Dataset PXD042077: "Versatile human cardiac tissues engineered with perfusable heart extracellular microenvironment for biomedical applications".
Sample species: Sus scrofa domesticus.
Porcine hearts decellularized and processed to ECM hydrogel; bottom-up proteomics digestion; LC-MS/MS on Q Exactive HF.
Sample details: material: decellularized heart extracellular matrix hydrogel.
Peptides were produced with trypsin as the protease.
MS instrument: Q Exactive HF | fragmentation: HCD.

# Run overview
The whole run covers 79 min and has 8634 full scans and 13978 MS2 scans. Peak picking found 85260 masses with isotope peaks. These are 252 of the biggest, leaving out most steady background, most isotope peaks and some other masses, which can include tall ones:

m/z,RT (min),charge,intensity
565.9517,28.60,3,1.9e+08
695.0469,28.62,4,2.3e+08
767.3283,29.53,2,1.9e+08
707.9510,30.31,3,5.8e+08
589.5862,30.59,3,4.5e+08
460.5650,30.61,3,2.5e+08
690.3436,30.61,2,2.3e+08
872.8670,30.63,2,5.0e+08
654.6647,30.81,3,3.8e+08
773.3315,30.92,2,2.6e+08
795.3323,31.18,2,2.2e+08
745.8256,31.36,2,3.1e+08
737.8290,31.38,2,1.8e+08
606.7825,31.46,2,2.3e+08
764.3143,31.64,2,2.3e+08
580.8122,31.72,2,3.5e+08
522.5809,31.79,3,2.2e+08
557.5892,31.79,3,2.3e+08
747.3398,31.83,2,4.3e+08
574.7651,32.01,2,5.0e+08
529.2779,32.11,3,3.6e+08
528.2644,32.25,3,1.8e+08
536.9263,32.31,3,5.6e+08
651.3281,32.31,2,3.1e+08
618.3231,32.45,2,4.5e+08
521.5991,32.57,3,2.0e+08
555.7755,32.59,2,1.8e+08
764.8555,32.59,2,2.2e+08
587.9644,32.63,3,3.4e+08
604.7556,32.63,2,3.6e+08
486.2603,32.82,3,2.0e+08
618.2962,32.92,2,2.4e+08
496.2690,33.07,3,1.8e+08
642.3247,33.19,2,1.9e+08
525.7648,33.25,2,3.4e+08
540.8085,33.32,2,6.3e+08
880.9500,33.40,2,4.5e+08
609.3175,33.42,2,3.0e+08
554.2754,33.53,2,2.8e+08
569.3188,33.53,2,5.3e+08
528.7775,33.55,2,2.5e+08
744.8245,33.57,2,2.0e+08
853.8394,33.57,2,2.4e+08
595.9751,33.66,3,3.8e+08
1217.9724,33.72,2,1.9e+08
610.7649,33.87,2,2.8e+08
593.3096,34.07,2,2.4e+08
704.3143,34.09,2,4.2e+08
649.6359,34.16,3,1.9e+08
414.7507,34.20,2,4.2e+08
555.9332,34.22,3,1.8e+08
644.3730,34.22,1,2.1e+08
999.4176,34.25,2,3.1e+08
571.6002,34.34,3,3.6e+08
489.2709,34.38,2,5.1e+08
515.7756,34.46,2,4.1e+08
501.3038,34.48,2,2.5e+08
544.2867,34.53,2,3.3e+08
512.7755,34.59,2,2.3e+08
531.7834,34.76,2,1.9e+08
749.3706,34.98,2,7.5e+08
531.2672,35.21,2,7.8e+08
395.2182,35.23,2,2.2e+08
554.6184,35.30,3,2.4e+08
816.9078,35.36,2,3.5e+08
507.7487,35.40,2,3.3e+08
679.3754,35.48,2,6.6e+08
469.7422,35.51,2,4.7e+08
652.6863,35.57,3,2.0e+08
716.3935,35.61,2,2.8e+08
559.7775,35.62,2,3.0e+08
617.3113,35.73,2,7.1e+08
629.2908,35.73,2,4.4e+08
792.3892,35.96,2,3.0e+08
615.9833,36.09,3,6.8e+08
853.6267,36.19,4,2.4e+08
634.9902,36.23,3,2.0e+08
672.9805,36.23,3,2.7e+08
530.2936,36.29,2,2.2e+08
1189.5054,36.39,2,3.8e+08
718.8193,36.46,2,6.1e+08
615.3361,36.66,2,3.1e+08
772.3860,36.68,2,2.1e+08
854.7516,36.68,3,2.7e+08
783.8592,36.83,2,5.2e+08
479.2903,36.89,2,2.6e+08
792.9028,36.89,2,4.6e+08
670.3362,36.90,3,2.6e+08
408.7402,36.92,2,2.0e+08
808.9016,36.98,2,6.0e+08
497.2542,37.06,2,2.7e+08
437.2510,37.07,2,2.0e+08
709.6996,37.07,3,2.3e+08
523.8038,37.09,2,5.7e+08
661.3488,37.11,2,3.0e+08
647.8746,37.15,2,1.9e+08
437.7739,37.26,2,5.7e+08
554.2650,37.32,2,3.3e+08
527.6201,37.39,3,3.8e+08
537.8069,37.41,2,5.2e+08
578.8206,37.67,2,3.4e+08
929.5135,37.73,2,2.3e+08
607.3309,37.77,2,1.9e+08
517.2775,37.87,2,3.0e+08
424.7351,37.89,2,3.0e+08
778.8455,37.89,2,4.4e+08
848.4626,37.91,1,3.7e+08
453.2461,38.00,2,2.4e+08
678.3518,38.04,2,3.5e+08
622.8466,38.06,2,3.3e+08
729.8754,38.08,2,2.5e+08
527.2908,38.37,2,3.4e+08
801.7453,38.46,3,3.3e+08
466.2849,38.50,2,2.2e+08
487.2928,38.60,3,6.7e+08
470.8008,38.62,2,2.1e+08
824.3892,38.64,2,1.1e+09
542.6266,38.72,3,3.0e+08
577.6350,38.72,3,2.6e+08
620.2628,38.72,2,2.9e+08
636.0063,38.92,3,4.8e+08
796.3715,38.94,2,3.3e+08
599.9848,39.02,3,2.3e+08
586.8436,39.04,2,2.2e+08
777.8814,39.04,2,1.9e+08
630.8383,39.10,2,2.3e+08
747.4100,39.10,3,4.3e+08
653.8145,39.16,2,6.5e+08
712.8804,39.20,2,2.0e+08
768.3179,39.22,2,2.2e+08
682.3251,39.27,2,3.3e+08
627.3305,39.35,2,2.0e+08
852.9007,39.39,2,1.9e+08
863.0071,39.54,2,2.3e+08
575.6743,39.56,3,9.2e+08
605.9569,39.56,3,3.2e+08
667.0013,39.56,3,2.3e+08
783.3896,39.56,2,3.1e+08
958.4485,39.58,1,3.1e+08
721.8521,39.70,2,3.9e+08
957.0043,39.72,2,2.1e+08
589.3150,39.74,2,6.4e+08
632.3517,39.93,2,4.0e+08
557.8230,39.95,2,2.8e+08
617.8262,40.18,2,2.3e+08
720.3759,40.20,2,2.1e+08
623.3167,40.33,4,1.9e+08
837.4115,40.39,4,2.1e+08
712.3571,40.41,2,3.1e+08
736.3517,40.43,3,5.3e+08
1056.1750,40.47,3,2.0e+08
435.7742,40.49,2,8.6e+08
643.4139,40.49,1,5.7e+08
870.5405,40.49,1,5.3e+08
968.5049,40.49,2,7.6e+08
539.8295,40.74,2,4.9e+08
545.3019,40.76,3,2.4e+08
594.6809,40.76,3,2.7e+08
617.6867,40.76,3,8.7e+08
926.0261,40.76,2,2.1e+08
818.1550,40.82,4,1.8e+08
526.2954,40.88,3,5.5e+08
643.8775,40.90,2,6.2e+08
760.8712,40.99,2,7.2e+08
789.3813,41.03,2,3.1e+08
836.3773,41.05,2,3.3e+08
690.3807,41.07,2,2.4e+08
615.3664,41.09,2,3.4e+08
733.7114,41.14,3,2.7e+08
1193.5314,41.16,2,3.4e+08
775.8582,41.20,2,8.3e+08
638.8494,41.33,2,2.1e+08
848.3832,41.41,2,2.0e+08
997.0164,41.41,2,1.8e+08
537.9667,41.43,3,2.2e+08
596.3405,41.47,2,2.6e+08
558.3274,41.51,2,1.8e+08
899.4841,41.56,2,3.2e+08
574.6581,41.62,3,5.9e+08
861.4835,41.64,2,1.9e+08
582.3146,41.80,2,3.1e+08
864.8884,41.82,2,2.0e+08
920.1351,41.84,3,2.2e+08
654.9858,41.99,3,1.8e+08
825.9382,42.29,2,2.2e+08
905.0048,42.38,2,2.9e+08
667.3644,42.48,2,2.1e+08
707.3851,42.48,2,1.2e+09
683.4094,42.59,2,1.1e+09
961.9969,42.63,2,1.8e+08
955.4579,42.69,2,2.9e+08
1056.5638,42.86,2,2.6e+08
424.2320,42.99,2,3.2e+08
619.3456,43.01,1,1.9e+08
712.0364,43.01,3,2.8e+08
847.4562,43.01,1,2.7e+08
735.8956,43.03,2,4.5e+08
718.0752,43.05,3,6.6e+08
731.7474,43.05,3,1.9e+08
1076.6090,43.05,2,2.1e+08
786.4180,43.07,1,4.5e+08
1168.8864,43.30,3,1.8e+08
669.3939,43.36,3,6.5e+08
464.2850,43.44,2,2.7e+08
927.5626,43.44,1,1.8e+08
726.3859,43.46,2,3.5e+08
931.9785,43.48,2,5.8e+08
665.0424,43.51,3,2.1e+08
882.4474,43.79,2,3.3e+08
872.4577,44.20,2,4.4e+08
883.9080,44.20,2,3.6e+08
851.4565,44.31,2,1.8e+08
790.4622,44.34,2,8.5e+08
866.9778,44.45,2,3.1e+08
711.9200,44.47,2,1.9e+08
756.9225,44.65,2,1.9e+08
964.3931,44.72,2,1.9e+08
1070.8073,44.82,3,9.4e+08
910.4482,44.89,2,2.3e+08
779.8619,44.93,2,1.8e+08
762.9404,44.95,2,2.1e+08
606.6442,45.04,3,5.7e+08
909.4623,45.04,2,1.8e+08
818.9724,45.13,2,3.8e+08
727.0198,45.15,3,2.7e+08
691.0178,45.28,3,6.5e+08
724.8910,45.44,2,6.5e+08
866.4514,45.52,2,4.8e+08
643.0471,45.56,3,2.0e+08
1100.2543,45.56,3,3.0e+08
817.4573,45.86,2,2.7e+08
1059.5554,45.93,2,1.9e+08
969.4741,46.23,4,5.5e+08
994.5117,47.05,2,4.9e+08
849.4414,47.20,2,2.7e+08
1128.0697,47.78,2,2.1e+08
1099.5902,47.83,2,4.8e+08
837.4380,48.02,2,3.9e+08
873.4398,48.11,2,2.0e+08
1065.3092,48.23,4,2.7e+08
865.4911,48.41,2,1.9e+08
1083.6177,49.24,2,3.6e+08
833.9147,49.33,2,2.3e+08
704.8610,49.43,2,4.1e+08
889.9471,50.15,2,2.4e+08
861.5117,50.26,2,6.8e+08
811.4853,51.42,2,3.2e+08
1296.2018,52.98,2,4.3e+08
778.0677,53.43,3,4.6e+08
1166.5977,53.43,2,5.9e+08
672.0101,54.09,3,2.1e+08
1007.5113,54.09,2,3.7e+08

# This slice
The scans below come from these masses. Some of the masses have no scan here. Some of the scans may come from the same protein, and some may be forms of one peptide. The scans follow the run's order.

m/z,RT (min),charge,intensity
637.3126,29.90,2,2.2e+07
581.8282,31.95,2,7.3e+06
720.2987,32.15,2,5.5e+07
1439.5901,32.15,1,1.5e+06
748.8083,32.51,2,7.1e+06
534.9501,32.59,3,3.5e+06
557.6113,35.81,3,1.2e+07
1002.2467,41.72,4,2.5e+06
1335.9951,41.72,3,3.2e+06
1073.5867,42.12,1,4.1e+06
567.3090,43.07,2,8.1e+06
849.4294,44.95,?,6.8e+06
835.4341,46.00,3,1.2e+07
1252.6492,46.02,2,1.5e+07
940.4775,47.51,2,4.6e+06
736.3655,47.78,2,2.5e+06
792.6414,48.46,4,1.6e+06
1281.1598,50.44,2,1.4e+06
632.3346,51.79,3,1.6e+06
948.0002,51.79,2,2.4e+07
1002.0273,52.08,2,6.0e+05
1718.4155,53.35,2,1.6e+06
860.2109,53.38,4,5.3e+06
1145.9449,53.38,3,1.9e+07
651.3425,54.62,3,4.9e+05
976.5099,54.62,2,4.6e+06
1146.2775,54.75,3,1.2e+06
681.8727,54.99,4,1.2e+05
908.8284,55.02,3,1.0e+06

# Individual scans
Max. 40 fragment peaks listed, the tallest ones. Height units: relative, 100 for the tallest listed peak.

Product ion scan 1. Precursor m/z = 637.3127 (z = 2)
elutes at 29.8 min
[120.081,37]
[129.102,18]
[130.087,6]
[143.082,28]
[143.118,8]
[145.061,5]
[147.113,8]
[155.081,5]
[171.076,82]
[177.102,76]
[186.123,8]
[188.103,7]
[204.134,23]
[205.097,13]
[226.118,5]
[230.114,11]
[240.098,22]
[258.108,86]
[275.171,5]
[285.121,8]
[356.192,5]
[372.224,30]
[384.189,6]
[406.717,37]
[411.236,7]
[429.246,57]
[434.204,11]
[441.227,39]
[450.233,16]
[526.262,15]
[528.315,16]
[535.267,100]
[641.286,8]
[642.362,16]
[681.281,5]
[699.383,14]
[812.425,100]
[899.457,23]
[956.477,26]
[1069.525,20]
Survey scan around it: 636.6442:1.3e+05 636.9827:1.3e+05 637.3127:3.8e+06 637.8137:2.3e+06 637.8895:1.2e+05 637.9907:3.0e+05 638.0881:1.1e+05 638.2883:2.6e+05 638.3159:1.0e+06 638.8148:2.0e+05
Top hit: no peptide assigned

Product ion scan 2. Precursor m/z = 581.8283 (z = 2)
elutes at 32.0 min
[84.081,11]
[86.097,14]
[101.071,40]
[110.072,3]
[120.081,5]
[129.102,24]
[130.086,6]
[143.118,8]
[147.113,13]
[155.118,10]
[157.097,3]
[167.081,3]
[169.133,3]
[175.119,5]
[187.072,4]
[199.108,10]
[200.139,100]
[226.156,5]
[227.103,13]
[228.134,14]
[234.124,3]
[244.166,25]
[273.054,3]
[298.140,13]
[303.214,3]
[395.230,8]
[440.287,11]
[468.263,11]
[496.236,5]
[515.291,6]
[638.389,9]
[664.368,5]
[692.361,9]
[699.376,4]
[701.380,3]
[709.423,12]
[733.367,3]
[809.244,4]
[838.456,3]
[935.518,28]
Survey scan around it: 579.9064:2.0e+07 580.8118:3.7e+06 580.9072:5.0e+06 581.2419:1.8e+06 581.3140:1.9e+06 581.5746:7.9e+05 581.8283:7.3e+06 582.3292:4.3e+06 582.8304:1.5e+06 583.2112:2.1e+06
Top hit: not identified

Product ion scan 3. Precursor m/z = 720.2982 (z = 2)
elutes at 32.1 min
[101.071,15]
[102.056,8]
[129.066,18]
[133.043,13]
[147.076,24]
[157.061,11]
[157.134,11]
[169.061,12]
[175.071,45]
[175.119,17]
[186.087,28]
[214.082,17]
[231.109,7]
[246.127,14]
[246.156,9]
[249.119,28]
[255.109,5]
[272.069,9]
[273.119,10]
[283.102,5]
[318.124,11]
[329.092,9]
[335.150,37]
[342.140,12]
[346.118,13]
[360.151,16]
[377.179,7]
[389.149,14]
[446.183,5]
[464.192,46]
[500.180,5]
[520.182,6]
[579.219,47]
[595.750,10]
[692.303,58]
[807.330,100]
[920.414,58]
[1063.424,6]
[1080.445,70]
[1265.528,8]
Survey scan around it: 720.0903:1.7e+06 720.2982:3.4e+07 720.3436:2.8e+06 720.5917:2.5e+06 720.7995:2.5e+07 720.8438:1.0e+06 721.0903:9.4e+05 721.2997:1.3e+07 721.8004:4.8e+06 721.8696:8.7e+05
Top hit: SSGQC[+57.0215]LDIDEC[+57.0215]R, 0.99
Protein: Fibulin-5 (A0A480VMY9)
Fragment assignments:
807.330 → y6
1080.445 → y8
920.414 → y7
692.303 → y5
579.219 → y4
464.192 → y3
175.071 → b2
335.150 → y2
186.087 → int. GQ
147.076 → a2
175.119 → y1
214.082 → b3-H2O
360.151 → b4
101.071 → Imm-Q
389.149 → int. C[+57.0215]LD
346.118 → int. GQC[+57.0215]
133.043 → Imm-C(cam)
342.140 → b4-H2O
318.124 → y2-NH3
157.061 → b2-H2O
595.750 → y9-H2O^2
273.119 → int. SGQ
1265.528 → y10
102.056 → Imm-E
520.182 → b5
1063.424 → y8-NH3
255.109 → int. SGQ-H2O
446.183 → y3-H2O

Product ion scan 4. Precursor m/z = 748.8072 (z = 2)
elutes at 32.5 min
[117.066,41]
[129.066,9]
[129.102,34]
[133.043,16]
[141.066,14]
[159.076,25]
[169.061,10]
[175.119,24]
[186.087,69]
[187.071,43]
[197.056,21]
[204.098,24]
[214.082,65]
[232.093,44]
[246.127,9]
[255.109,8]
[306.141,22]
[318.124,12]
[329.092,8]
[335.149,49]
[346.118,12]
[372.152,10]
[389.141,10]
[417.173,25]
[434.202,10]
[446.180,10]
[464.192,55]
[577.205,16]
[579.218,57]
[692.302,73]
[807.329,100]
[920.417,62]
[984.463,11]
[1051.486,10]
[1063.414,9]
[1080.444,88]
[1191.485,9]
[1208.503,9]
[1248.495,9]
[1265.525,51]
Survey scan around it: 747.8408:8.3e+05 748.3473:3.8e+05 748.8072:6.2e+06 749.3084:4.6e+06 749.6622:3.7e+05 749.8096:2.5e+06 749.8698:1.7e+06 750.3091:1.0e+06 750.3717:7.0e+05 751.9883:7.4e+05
Compared with scan 3, the neutral mass is about 57.02 Da heavier. The peaks in common include scan 3's y2, y3, y4, y5, y6, y7, y8 and y10. Shifted by that mass: that scan's b2 to 232.093, b4 to 417.173, b5 to 577.205.
Top hit: [+57.0215]-SSGQC[+57.0215]LDIDEC[+57.0215]R, 0.70
Protein: Fibulin-5 (A0A480VMY9), if the peptide is right
Fragment assignments:
807.329 → y6
1080.444 → y8
692.302 → y5
186.087 → int. GQ
214.082 → b2-H2O
920.417 → y7
579.218 → y4
464.192 → y3
1265.525 → y10
335.149 → y2
232.093 → b2
117.066 → a1
417.173 → b4
204.098 → a2
175.119 → y1
577.205 → b5
133.043 → Imm-C(cam)
318.124 → y2-NH3
346.118 → int. GQC[+57.0215]
446.180 → y3-H2O
1191.485 → y9-NH3
1208.503 → y9
1063.414 → y8-NH3
1248.495 → y10-NH3

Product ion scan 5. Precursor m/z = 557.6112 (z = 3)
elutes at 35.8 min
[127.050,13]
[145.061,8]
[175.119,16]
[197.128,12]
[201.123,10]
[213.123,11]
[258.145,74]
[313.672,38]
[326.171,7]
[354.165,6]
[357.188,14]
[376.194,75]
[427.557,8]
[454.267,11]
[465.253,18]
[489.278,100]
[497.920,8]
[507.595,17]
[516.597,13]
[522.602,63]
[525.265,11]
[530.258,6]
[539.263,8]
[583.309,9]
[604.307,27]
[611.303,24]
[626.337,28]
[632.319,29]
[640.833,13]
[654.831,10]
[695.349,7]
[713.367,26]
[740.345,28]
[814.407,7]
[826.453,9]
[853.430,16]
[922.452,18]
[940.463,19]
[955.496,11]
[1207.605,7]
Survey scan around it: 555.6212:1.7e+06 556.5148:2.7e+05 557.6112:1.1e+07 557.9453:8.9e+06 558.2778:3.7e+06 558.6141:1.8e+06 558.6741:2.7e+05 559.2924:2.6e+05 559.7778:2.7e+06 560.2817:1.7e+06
Top hit: none found

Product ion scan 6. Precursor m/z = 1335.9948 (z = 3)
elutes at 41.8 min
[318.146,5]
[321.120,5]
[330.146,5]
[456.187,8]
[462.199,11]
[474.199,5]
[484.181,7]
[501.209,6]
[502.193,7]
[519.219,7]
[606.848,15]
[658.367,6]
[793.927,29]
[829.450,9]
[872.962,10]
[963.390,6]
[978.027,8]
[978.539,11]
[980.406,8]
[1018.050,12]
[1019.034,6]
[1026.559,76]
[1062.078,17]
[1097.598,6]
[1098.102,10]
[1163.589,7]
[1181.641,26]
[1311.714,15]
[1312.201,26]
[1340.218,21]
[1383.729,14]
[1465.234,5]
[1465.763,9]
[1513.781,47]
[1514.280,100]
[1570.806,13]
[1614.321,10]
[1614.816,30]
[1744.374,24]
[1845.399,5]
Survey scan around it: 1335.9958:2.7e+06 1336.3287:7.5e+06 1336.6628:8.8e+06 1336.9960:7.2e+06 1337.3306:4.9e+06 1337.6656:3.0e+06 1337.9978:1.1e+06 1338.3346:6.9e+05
Top hit: GPYSNPYSNPYSGPYPAAAPPLSAPNYPTISRPLIC[+57.0215]R, 0.99
Protein: Fibulin-5 (A0A480VMY9)
Fragment assignments:
1514.280 → y28^2 isotope
1026.559 → y18^2
1513.781 → y28^2
1614.816 → y30^2 isotope
793.927 → y13^2
1181.641 → y22^2
1744.374 → y32^2
1340.218 → y25^2
1062.078 → y19^2
606.848 → y10^2
1311.714 → y24^2
1383.729 → y26^2
1570.806 → y29^2
1018.050 → y18-NH3^2
462.199 → int. PYSN
1098.102 → y20^2 isotope
872.962 → y15^2
1614.321 → y30^2
829.450 → y14^2
980.406 → b9
978.027 → y17^2
502.193 → b5-NH3
519.219 → b5
963.390 → b9-NH3
501.209 → b5-H2O
1097.598 → y20^2
658.367 → y5
318.146 → b3

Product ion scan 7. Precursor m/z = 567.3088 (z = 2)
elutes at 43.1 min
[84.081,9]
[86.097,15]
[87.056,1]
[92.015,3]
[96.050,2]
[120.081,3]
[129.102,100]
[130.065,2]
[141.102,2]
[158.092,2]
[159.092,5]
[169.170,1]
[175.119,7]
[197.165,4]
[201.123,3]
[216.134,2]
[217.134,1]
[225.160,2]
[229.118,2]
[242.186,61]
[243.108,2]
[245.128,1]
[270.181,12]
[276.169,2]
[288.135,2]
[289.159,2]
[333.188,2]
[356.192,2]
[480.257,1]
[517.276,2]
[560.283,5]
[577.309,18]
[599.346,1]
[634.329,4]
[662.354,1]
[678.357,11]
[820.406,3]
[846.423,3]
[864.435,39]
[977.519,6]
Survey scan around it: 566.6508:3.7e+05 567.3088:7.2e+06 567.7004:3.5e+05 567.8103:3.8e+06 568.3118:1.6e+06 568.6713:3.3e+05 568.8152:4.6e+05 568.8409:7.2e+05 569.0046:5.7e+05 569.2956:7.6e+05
Top hit: [+57.0215]-VLWTPFGTR, 0.85
Protein: Sushi domain-containing protein (CD55, A0A8D1VVP0)
Fragment assignments:
129.102 → a1
242.186 → a2
864.435 → y7
577.309 → y5
86.097 → Imm-L/I
270.181 → b2
678.357 → y6
175.119 → y1
977.519 → y8
560.283 → y5-NH3
159.092 → Imm-W
846.423 → y7-H2O
120.081 → Imm-F
289.159 → y5^2
158.092 → y1-NH3
288.135 → int. WT
276.169 → y2
333.188 → y3
217.134 → int. PF-CO
480.257 → y4
245.128 → int. PF

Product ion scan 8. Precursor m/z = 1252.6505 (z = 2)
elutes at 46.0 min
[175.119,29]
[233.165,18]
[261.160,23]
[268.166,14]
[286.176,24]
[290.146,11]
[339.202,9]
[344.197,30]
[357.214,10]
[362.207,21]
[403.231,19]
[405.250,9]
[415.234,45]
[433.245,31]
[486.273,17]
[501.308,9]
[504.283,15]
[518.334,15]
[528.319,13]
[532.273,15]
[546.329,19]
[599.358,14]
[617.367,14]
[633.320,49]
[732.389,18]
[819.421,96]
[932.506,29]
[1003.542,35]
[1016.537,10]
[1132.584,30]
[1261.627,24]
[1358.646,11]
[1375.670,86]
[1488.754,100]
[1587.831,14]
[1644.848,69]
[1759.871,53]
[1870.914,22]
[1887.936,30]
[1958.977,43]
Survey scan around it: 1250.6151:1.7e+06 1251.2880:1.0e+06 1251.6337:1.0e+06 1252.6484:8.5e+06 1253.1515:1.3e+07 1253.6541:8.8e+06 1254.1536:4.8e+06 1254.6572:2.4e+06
Top hit: FLTALAQDGVINEEAISVTELDR, 0.99
Protein: Programmed cell death 6-interacting protein (PDCD6IP, A0A8D0Q6H0)
Fragment assignments:
1488.754 → y13
819.421 → y7
1375.670 → y12
1644.848 → y15
1759.871 → y16
633.320 → y5
415.234 → b4-H2O
1958.977 → y18
1003.542 → y9
433.245 → b4
1132.584 → y10
1887.936 → y17
344.197 → b3-H2O
175.119 → y1
932.506 → y8
1261.627 → y11
286.176 → int. LTA
261.160 → b2
1870.914 → y17-NH3
362.207 → b3
546.329 → b5
403.231 → y3
732.389 → y6
233.165 → a2
518.334 → a5
532.273 → y4
617.367 → b6
268.166 → int. LTA-H2O
1587.831 → y14
599.358 → b6-H2O
528.319 → b5-H2O
290.146 → y2
1358.646 → y12-NH3
357.214 → int. TALA
1016.537 → b10
405.250 → a4

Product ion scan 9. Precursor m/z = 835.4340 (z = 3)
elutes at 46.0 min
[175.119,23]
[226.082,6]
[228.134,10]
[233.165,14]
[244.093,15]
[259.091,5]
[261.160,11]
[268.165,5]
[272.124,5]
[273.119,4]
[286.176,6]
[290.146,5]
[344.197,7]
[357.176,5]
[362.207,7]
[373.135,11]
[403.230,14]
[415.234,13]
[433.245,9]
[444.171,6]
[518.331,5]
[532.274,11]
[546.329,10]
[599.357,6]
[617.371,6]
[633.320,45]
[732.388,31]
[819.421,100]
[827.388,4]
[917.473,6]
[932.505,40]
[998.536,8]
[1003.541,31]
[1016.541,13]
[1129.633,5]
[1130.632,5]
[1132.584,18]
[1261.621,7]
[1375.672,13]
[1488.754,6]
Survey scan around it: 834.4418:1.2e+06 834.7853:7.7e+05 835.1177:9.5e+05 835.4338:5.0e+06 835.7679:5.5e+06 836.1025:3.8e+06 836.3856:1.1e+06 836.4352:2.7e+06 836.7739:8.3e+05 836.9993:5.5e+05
Same neutral mass as scan 8, at another charge and at about the same time. Shared peaks include scan 8's y6, y7, y8, y9, y10, y11, y12 and y13.
Top hit: FLTALAQDGVINEEAISVTELDR, 0.99
Protein: Programmed cell death 6-interacting protein (PDCD6IP, A0A8D0Q6H0)
Fragment assignments:
819.421 → y7
633.320 → y5
932.505 → y8
1003.541 → y9
732.388 → y6
175.119 → y1
1132.584 → y10
244.093 → int. QD
233.165 → a2
403.230 → y3
1016.541 → b10
415.234 → b4-H2O
1375.672 → y12
261.160 → b2
532.274 → y4
373.135 → int. NEE
228.134 → int. IN
546.329 → b5
433.245 → b4
998.536 → b10-H2O
344.197 → b3-H2O
1261.621 → y11
362.207 → b3
444.171 → int. NEEA
617.371 → b6
1488.754 → y13
599.357 → b6-H2O
286.176 → int. LTA
917.473 → b9
518.331 → a5
290.146 → y2
272.124 → int. DGV
1130.632 → b11 isotope
357.176 → int. INE
259.091 → int. EE
1129.633 → b11
268.165 → int. LTA-H2O
273.119 → y2-NH3

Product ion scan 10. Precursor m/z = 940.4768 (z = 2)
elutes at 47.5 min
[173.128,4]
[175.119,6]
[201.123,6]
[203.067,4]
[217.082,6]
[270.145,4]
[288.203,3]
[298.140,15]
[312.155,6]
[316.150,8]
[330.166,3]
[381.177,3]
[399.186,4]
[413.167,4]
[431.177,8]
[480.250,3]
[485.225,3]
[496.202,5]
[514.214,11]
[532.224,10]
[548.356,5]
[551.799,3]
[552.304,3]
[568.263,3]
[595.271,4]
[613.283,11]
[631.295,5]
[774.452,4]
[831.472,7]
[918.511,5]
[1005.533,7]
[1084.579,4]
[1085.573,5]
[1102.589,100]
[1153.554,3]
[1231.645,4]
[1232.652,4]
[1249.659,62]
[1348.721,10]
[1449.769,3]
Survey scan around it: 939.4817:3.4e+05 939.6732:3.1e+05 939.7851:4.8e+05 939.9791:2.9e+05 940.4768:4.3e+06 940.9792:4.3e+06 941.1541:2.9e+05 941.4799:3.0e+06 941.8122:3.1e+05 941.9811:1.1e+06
Top hit: DSLDTVFPSSGPEFILR, 0.99
Protein: Collagen alpha-1(I) chain (A0A8D0ZGU1)
Fragment assignments:
1102.589 → y10
1249.659 → y11
298.140 → b3-H2O
514.214 → b5-H2O
613.283 → b6-H2O
532.224 → b5
1348.721 → y12
316.150 → b3
431.177 → b4
831.472 → y7
1005.533 → y9
201.123 → int. SL
175.119 → y1
217.082 → int. DT
312.155 → int. LDT-H2O
1085.573 → y10-NH3
918.511 → y8
548.356 → y4
631.295 → b6
203.067 → b2
173.128 → int. SL-CO
1084.579 → y10-H2O
774.452 → y6
1232.652 → y11-H2O isotope
413.167 → b4-H2O
1231.645 → y11-H2O
1449.769 → y13
330.166 → int. LDT
552.304 → y10^2 isotope
288.203 → y2
551.799 → y10^2

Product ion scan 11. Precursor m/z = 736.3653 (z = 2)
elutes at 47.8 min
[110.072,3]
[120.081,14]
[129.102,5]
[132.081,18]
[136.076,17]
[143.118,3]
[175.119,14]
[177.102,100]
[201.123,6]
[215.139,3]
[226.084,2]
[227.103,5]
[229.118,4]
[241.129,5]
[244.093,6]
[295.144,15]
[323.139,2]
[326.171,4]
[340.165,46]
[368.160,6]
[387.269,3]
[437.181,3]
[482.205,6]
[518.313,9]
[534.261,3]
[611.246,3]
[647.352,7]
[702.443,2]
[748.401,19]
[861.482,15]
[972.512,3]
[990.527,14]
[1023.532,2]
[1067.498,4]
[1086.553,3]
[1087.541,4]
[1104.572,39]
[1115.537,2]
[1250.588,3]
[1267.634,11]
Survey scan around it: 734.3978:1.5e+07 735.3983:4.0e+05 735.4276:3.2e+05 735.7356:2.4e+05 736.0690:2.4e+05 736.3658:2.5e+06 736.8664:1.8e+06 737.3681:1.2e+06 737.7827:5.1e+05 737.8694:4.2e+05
Top hit: [+57.0215]-FYNELTEMLVR, 0.80
Protein: Programmed cell death 6-interacting protein (PDCD6IP, A0A8D0Q6H0), if the peptide is right
Fragment assignments:
177.102 → a1
340.165 → a2
1104.572 → y9
748.401 → y6
136.076 → Imm-Y
861.482 → y7
120.081 → Imm-F
175.119 → y1
990.527 → y8
1267.634 → y10
518.313 → y4
647.352 → y5
368.160 → b2
482.205 → b3
244.093 → int. NE
1087.541 → y9-NH3
611.246 → b4
387.269 → y3
1086.553 → y9-H2O
972.512 → y8-H2O
215.139 → int. LT
226.084 → int. NE-H2O

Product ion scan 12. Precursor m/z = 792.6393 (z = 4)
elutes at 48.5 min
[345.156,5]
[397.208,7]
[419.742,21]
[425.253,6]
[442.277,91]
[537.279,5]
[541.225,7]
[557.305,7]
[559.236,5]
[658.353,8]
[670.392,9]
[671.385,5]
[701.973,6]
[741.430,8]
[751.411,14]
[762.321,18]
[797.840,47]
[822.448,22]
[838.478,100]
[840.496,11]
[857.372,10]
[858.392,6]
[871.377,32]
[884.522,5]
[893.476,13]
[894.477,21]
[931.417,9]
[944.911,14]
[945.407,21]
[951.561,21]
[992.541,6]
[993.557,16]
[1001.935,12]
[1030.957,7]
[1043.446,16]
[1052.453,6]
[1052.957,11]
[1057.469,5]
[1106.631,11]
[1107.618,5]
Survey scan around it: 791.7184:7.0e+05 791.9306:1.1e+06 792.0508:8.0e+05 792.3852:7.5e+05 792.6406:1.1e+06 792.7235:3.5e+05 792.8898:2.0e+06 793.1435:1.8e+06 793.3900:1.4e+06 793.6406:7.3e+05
Top hit: GYLEDEHAAAHAEEAFFNTILPALDPAVR, 0.90
Protein: a variant or close relative of mRNA(cytosine(6666)) deaminase (APOBEC2, A0A8D0XF77)
Fragment assignments:
838.478 → y8
442.277 → y4
797.840 → b15^2
871.377 → b16^2
419.742 → y8^2
945.407 → b17^2 isotope
951.561 → y9
762.321 → b14^2
1043.446 → b19-H2O^2
944.911 → b17^2
1001.935 → b18^2
1052.957 → b19^2 isotope
670.392 → y6
741.430 → y7
397.208 → int. PALD
557.305 → y5
1052.453 → b19^2
701.973 → b19^3
425.253 → y4-NH3
1057.469 → b10

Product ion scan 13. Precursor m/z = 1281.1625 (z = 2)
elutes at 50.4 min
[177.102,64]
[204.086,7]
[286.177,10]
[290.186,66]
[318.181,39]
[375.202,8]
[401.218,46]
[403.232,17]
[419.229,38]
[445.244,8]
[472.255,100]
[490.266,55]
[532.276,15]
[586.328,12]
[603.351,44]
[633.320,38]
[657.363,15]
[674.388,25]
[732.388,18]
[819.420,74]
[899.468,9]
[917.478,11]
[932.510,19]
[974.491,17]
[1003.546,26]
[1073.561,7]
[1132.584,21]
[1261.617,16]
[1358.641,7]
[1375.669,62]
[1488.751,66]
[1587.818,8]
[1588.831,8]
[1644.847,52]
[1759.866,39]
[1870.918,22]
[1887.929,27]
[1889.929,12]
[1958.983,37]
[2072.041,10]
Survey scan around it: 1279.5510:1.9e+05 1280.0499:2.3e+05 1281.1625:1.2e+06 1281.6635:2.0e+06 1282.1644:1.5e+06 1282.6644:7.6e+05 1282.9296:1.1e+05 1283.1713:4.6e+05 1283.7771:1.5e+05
Compared with scan 8, this peptide measures about 57.02 Da heavier. Recurring here: scan 8's y11, y12, y13, y14, y15, y16, y17 and y18. Moved by the same mass: that scan's b2 to 318.181, b3 to 419.229, b4 to 490.266, b5 to 603.351, b6 to 674.388.
Top hit: [+57.0215]-FLTALAQDGVINEEAISVTELDR, 0.70
Protein: Programmed cell death 6-interacting protein (PDCD6IP, A0A8D0Q6H0), if the peptide is right
Fragment assignments:
472.255 → b4-H2O
819.420 → y7
1488.751 → y13
290.186 → a2
177.102 → a1
1375.669 → y12
490.266 → b4
1644.847 → y15
401.218 → b3-H2O
603.351 → b5
1759.866 → y16
318.181 → b2
419.229 → b3
633.320 → y5
1958.983 → y18
1887.929 → y17
1003.546 → y9
674.388 → b6
1870.918 → y17-NH3
1132.584 → y10
932.510 → y8
732.388 → y6
974.491 → b9
403.232 → y3
1261.617 → y11
532.276 → y4
917.478 → b8
286.177 → int. LTA
2072.041 → y19
899.468 → b8-H2O
1588.831 → y14 isotope
1587.818 → y14
1073.561 → b10
1358.641 → y12-NH3

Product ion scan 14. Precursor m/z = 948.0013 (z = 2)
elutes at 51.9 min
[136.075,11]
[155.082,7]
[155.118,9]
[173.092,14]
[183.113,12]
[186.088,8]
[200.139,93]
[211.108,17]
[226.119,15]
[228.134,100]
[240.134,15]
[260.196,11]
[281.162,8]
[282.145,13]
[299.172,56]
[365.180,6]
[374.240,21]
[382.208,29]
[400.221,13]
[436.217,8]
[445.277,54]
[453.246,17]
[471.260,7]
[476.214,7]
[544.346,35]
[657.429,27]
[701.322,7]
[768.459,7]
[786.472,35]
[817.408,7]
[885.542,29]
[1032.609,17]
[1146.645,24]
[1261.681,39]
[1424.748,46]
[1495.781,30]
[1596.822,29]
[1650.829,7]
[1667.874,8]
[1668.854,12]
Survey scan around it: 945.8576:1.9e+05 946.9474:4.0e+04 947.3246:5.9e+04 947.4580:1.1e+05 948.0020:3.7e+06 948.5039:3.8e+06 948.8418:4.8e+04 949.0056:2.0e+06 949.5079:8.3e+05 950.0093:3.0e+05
Top hit: NLATAYDNFVELVANLK, 0.99
Protein: Programmed cell death 6-interacting protein (PDCD6IP, A0A8D0Q6H0)
Fragment assignments:
228.134 → b2
200.139 → a2
299.172 → b3
445.277 → y4
1424.748 → y12
1261.681 → y11
786.472 → y7
544.346 → y5
1495.781 → y13
1596.822 → y14
382.208 → b4-H2O
885.542 → y8
657.429 → y6
1146.645 → y10
374.240 → y3
453.246 → b5-H2O
1032.609 → y9
211.108 → b2-NH3
173.092 → int. AT
282.145 → b3-NH3
400.221 → b4
136.075 → Imm-Y
260.196 → y2
281.162 → b3-H2O
1667.874 → y15
186.088 → int. AN
768.459 → y7-H2O
476.214 → int. DNFV
1650.829 → y15-NH3
471.260 → b5
155.082 → int. AT-H2O

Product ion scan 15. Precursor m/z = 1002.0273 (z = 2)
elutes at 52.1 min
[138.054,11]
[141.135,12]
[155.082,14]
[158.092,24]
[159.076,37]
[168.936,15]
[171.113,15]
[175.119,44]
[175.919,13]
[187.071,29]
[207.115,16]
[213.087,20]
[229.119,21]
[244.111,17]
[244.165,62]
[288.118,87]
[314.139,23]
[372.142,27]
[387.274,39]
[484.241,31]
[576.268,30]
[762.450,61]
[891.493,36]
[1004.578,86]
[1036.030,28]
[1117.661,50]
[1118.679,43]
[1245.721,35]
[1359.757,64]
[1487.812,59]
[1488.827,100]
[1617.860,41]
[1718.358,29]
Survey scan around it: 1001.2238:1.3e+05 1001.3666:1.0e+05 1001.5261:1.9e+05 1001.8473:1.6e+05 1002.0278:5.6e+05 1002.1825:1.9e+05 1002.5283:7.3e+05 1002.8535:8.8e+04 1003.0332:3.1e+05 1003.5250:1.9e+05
Top hit: TGEVEGANQLLELFDLVR, 0.99
Protein: Magnesium-dependent phosphatase 1 (MDP1, A0A8D1ZDD5)
Fragment assignments:
1488.827 → y13 isotope
288.118 → b3
1004.578 → y8
1359.757 → y11
762.450 → y6
1487.812 → y13
1117.661 → y9
175.119 → y1
387.274 → y3
159.076 → b2
891.493 → y7
1245.721 → y10
187.071 → int. GE
158.092 → y1-NH3
229.119 → int. EV

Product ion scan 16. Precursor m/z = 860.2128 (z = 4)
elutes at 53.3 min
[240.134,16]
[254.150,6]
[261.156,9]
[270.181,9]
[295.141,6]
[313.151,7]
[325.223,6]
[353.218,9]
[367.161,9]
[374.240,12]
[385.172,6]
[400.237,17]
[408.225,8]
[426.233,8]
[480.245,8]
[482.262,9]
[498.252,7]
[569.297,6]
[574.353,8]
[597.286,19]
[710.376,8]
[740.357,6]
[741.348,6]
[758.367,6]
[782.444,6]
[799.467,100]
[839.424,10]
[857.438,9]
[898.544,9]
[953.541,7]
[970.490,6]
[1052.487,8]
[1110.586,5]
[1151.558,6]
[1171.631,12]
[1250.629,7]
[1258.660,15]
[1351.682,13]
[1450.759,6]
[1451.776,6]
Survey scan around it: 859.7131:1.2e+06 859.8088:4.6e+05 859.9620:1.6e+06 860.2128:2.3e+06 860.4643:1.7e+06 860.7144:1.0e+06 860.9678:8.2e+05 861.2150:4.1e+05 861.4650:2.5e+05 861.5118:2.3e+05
Top hit: EATTLANGVLASLNLPAAIEDISGDTVPQSILNK with an M+2 precursor, 0.90
Protein: Programmed cell death 6-interacting protein (PDCD6IP, A0A8D0Q6H0)
Fragment assignments:
799.467 → y7
597.286 → int. PAAIED
400.237 → y7^2
240.134 → int. PAA
1258.660 → y12
374.240 → y3
1171.631 → y11
839.424 → b9-H2O
857.438 → b9
261.156 → y2
482.262 → int. PAAIE
353.218 → int. LPAA
270.181 → int. GVL
574.353 → y5
426.233 → int. TVPQ
498.252 → b5-H2O
313.151 → int. PQS
740.357 → b8-H2O
385.172 → b4-H2O
569.297 → b6-H2O
741.348 → b8-NH3
1451.776 → b15-NH3
758.367 → b8
782.444 → y7-NH3
295.141 → int. PQS-H2O
1110.586 → b12-H2O

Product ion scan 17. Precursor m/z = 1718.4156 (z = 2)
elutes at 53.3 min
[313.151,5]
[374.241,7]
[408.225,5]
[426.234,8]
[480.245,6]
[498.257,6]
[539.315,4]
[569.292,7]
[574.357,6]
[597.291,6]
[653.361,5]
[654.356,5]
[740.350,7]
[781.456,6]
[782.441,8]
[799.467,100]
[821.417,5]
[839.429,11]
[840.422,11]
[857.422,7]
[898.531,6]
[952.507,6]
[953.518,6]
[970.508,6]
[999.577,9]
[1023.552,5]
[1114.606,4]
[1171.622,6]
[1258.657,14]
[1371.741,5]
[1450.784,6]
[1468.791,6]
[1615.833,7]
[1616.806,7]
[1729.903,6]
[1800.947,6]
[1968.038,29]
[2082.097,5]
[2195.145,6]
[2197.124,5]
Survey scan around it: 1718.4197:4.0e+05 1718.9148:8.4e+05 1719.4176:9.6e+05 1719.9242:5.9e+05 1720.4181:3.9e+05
Top hit: EATTLANGVLASLNLPAAIEDISGDTVPQSILNK, 0.90
Protein: Programmed cell death 6-interacting protein (PDCD6IP, A0A8D0Q6H0)
Fragment assignments:
799.467 → y7
1968.038 → y19
1258.657 → y12
839.429 → b9-H2O
840.422 → b9-NH3
999.577 → y9
426.234 → int. TVPQ
782.441 → y7-NH3
740.350 → b8-H2O
569.292 → b6-H2O
374.241 → y3
857.422 → b9
1615.833 → y15
781.456 → y7-H2O
1450.784 → b15-H2O
574.357 → y5
1468.791 → b15
898.531 → y8
2195.145 → y21
953.518 → b10-H2O isotope
1171.622 → y11
970.508 → b10
498.257 → b5-H2O
952.507 → b10-H2O
1023.552 → b11-H2O
653.361 → int. PQSILN
1371.741 → y13
313.151 → int. PQS
539.315 → int. PQSIL
1114.606 → y10

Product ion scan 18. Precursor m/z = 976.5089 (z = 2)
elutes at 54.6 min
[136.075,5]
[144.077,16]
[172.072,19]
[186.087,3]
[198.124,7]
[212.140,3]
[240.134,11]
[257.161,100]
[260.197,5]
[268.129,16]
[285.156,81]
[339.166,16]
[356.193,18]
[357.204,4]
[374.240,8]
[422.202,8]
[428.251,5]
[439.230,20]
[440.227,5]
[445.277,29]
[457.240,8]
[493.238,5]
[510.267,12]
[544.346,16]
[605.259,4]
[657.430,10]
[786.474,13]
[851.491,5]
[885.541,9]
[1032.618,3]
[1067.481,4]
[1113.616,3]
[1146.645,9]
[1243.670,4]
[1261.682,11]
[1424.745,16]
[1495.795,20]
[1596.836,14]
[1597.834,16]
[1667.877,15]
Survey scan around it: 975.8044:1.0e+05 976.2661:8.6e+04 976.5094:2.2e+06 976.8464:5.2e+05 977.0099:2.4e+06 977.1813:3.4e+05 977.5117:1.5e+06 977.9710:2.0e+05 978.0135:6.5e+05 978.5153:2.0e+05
Compared with scan 14, the neutral mass is about 57.02 Da heavier. The peaks in common include scan 14's y7, y8, y9, y10, y11, y12, y14 and y15. Shifted by that mass: that scan's b2 to 285.156, b3 to 356.193, b4 to 457.240.
Top hit: [+57.0215]-NLATAYDNFVELVANLK, 0.75
Protein: Programmed cell death 6-interacting protein (PDCD6IP, A0A8D0Q6H0), if the peptide is right
Fragment assignments:
257.161 → a2
285.156 → b2
445.277 → y4
439.230 → b4-H2O
172.072 → b1
356.193 → b3
544.346 → y5
1424.745 → y12
144.077 → a1
1597.834 → y14 isotope
339.166 → b3-NH3
268.129 → b2-NH3
1667.877 → y15
1596.836 → y14
786.474 → y7
510.267 → b5-H2O
1261.682 → y11
657.430 → y6
1146.645 → y10
885.541 → y8
457.240 → b4
374.240 → y3
260.197 → y2
428.251 → y4-NH3
136.075 → Imm-Y
1067.481 → b9
1243.670 → y11-H2O
186.087 → int. AN
1032.618 → y9

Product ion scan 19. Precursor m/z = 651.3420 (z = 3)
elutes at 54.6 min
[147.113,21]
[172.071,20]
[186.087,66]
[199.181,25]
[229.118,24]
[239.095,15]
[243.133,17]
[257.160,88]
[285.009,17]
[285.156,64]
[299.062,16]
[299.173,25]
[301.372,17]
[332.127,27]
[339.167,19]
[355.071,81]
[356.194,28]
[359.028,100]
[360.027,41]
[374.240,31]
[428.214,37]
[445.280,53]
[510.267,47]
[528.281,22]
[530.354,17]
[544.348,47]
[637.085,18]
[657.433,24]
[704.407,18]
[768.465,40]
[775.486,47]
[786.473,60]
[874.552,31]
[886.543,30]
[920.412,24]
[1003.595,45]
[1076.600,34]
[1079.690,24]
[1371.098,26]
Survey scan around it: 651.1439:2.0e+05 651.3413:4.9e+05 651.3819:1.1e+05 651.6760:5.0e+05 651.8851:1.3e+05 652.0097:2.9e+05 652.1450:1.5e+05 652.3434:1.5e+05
Relative to scan 14, the neutral mass is about 57.02 Da heavier. Shared peaks include that scan's y3, y4, y5, y6 and y7. Moved by the same mass: scan 14's b2 to 285.156, b3 to 356.194, b5 to 528.281.
Top hit: [+57.0215]-NLATAYDNFVELVANLK, 0.90
Protein: Programmed cell death 6-interacting protein (PDCD6IP, A0A8D0Q6H0)
Fragment assignments:
257.160 → a2
186.087 → int. AN
285.156 → b2
786.473 → y7
445.280 → y4
544.348 → y5
510.267 → b5-H2O
768.465 → y7-H2O
374.240 → y3
356.194 → b3
299.173 → int. ANL
920.412 → b8
229.118 → int. VE
657.433 → y6
528.281 → b5
147.113 → y1
172.071 → b1
339.167 → b3-NH3
243.133 → int. EL

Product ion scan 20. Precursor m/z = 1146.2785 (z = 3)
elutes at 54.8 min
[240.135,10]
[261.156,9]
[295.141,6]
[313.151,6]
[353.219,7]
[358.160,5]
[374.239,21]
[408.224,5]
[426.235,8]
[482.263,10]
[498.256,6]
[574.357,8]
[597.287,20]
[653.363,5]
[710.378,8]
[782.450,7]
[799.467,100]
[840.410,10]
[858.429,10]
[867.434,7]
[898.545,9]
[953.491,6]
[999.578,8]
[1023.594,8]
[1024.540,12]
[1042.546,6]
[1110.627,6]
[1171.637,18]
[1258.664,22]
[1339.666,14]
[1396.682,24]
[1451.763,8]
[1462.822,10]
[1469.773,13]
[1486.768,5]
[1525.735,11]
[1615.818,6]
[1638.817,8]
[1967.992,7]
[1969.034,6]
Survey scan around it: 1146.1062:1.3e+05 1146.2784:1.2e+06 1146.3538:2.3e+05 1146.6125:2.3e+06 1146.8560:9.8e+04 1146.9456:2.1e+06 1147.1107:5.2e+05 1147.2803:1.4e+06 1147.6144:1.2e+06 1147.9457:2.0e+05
Compared with scan 17, this peptide measures about 1.00 Da heavier. Shared peaks include that scan's y3, y5, y7, y8, y9, y11, y12 and y15. Shifted by that mass: that scan's b9 to 858.429, b15 to 1469.773.
Top hit: EATTLAN[+0.9840]GVLASLNLPAAIEDISGDTVPQSILNK, 0.85
Protein: Programmed cell death 6-interacting protein (PDCD6IP, A0A8D0Q6H0)
Fragment assignments:
799.467 → y7
1258.664 → y12
374.239 → y3
597.287 → int. PAAIED
1171.637 → y11
1339.666 → b14-NH3
1469.773 → b15
1024.540 → b11-H2O
240.135 → int. PAA
858.429 → b9
840.410 → b9-H2O
482.263 → int. PAAIE
898.545 → y8
261.156 → y2
999.578 → y9
574.357 → y5
1451.763 → b15-H2O
426.235 → int. TVPQ
782.450 → y7-NH3
353.219 → int. LPAA
1967.992 → y19
1042.546 → b11
953.491 → b10-H2O
498.256 → b5-H2O
1615.818 → y15
295.141 → int. PQS-H2O
313.151 → int. PQS
653.363 → int. PQSILN
1486.768 → y14
358.160 → int. IED

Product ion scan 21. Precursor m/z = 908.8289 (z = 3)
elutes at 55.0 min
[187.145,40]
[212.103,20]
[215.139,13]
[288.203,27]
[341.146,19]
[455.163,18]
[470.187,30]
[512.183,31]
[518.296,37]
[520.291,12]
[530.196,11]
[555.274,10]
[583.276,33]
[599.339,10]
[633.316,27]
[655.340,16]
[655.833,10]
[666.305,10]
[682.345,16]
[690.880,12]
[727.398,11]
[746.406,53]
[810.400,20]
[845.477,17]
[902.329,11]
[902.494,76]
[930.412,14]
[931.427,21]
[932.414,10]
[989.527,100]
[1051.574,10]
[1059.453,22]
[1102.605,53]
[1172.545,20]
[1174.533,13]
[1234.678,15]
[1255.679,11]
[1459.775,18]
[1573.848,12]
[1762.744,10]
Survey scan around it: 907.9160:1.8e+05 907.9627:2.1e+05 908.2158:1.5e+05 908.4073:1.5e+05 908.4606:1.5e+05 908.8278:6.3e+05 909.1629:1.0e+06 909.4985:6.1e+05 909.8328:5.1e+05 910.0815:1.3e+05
Top hit: TLPNEEIVQKIEEVLSGVLDTELR, 0.90
Protein: SON DNA binding protein (SON, A0A0B8RZ40)
Fragment assignments:
989.527 → y9
902.494 → y8
746.406 → y6
1102.605 → y10
187.145 → a2
518.296 → y4
583.276 → int. PNEEI
470.187 → int. PNEE
633.316 → y5
288.203 → y2
212.103 → int. PN
341.146 → int. PNE
1459.775 → y13
845.477 → y7
682.345 → int. PNEEIV
215.139 → b2
1255.679 → y22^2
555.274 → b5
666.305 → b6-H2O

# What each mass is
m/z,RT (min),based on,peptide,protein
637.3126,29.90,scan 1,unknown,-
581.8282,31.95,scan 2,unknown,-
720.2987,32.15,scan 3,SSGQC[+57.0215]LDIDEC[+57.0215]R,Fibulin-5 (A0A480VMY9)
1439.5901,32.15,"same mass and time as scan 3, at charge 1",SSGQC[+57.0215]LDIDEC[+57.0215]R,Fibulin-5 (A0A480VMY9)
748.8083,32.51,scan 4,[+57.0215]-SSGQC[+57.0215]LDIDEC[+57.0215]R (uncertain),"Fibulin-5 (A0A480VMY9), if the peptide is right"
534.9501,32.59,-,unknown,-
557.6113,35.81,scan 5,unknown,-
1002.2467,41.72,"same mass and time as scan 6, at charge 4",GPYSNPYSNPYSGPYPAAAPPLSAPNYPTISRPLIC[+57.0215]R,Fibulin-5 (A0A480VMY9)
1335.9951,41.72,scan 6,GPYSNPYSNPYSGPYPAAAPPLSAPNYPTISRPLIC[+57.0215]R,Fibulin-5 (A0A480VMY9)
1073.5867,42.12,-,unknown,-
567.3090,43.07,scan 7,[+57.0215]-VLWTPFGTR,CD55
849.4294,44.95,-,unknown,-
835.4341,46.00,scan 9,FLTALAQDGVINEEAISVTELDR,PDCD6IP
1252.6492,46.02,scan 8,FLTALAQDGVINEEAISVTELDR,PDCD6IP
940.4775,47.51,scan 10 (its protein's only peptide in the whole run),DSLDTVFPSSGPEFILR,Collagen alpha-1(I) chain (A0A8D0ZGU1) (rests on one peptide)
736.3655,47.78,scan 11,[+57.0215]-FYNELTEMLVR (uncertain),"PDCD6IP, if the peptide is right"
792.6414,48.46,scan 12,GYLEDEHAAAHAEEAFFNTILPALDPAVR,a variant or close relative of APOBEC2
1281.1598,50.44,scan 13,[+57.0215]-FLTALAQDGVINEEAISVTELDR (uncertain),"PDCD6IP, if the peptide is right"
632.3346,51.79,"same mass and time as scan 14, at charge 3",NLATAYDNFVELVANLK,PDCD6IP
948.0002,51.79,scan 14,NLATAYDNFVELVANLK,PDCD6IP
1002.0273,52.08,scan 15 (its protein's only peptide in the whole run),TGEVEGANQLLELFDLVR,MDP1 (rests on one peptide)
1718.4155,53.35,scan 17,EATTLANGVLASLNLPAAIEDISGDTVPQSILNK,PDCD6IP
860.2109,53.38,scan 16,EATTLANGVLASLNLPAAIEDISGDTVPQSILNK with an M+2 precursor,PDCD6IP
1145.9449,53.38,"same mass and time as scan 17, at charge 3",EATTLANGVLASLNLPAAIEDISGDTVPQSILNK,PDCD6IP
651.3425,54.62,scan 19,[+57.0215]-NLATAYDNFVELVANLK,PDCD6IP
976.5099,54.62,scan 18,[+57.0215]-NLATAYDNFVELVANLK (uncertain),"PDCD6IP, if the peptide is right"
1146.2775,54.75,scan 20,EATTLAN[+0.9840]GVLASLNLPAAIEDISGDTVPQSILNK,PDCD6IP
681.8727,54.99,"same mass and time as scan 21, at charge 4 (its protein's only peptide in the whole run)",TLPNEEIVQKIEEVLSGVLDTELR,SON (rests on one peptide)
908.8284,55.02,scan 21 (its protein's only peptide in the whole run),TLPNEEIVQKIEEVLSGVLDTELR,SON (rests on one peptide)

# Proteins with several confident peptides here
- Scans 3 and 6: 2 peptides of Fibulin-5 (A0A480VMY9). These scans cover residues 36-47 and 78-114 of its 526 residues. Scan 4 may belong here too.
- Scans 8, 9, 14, 16, 17, 19 and 20: 3 peptides of Programmed cell death 6-interacting protein (PDCD6IP, A0A8D0Q6H0). These scans cover residues 392-425, 589-611 and 660-676 of its 885 residues. Scans 11, 13 and 18 may belong here too.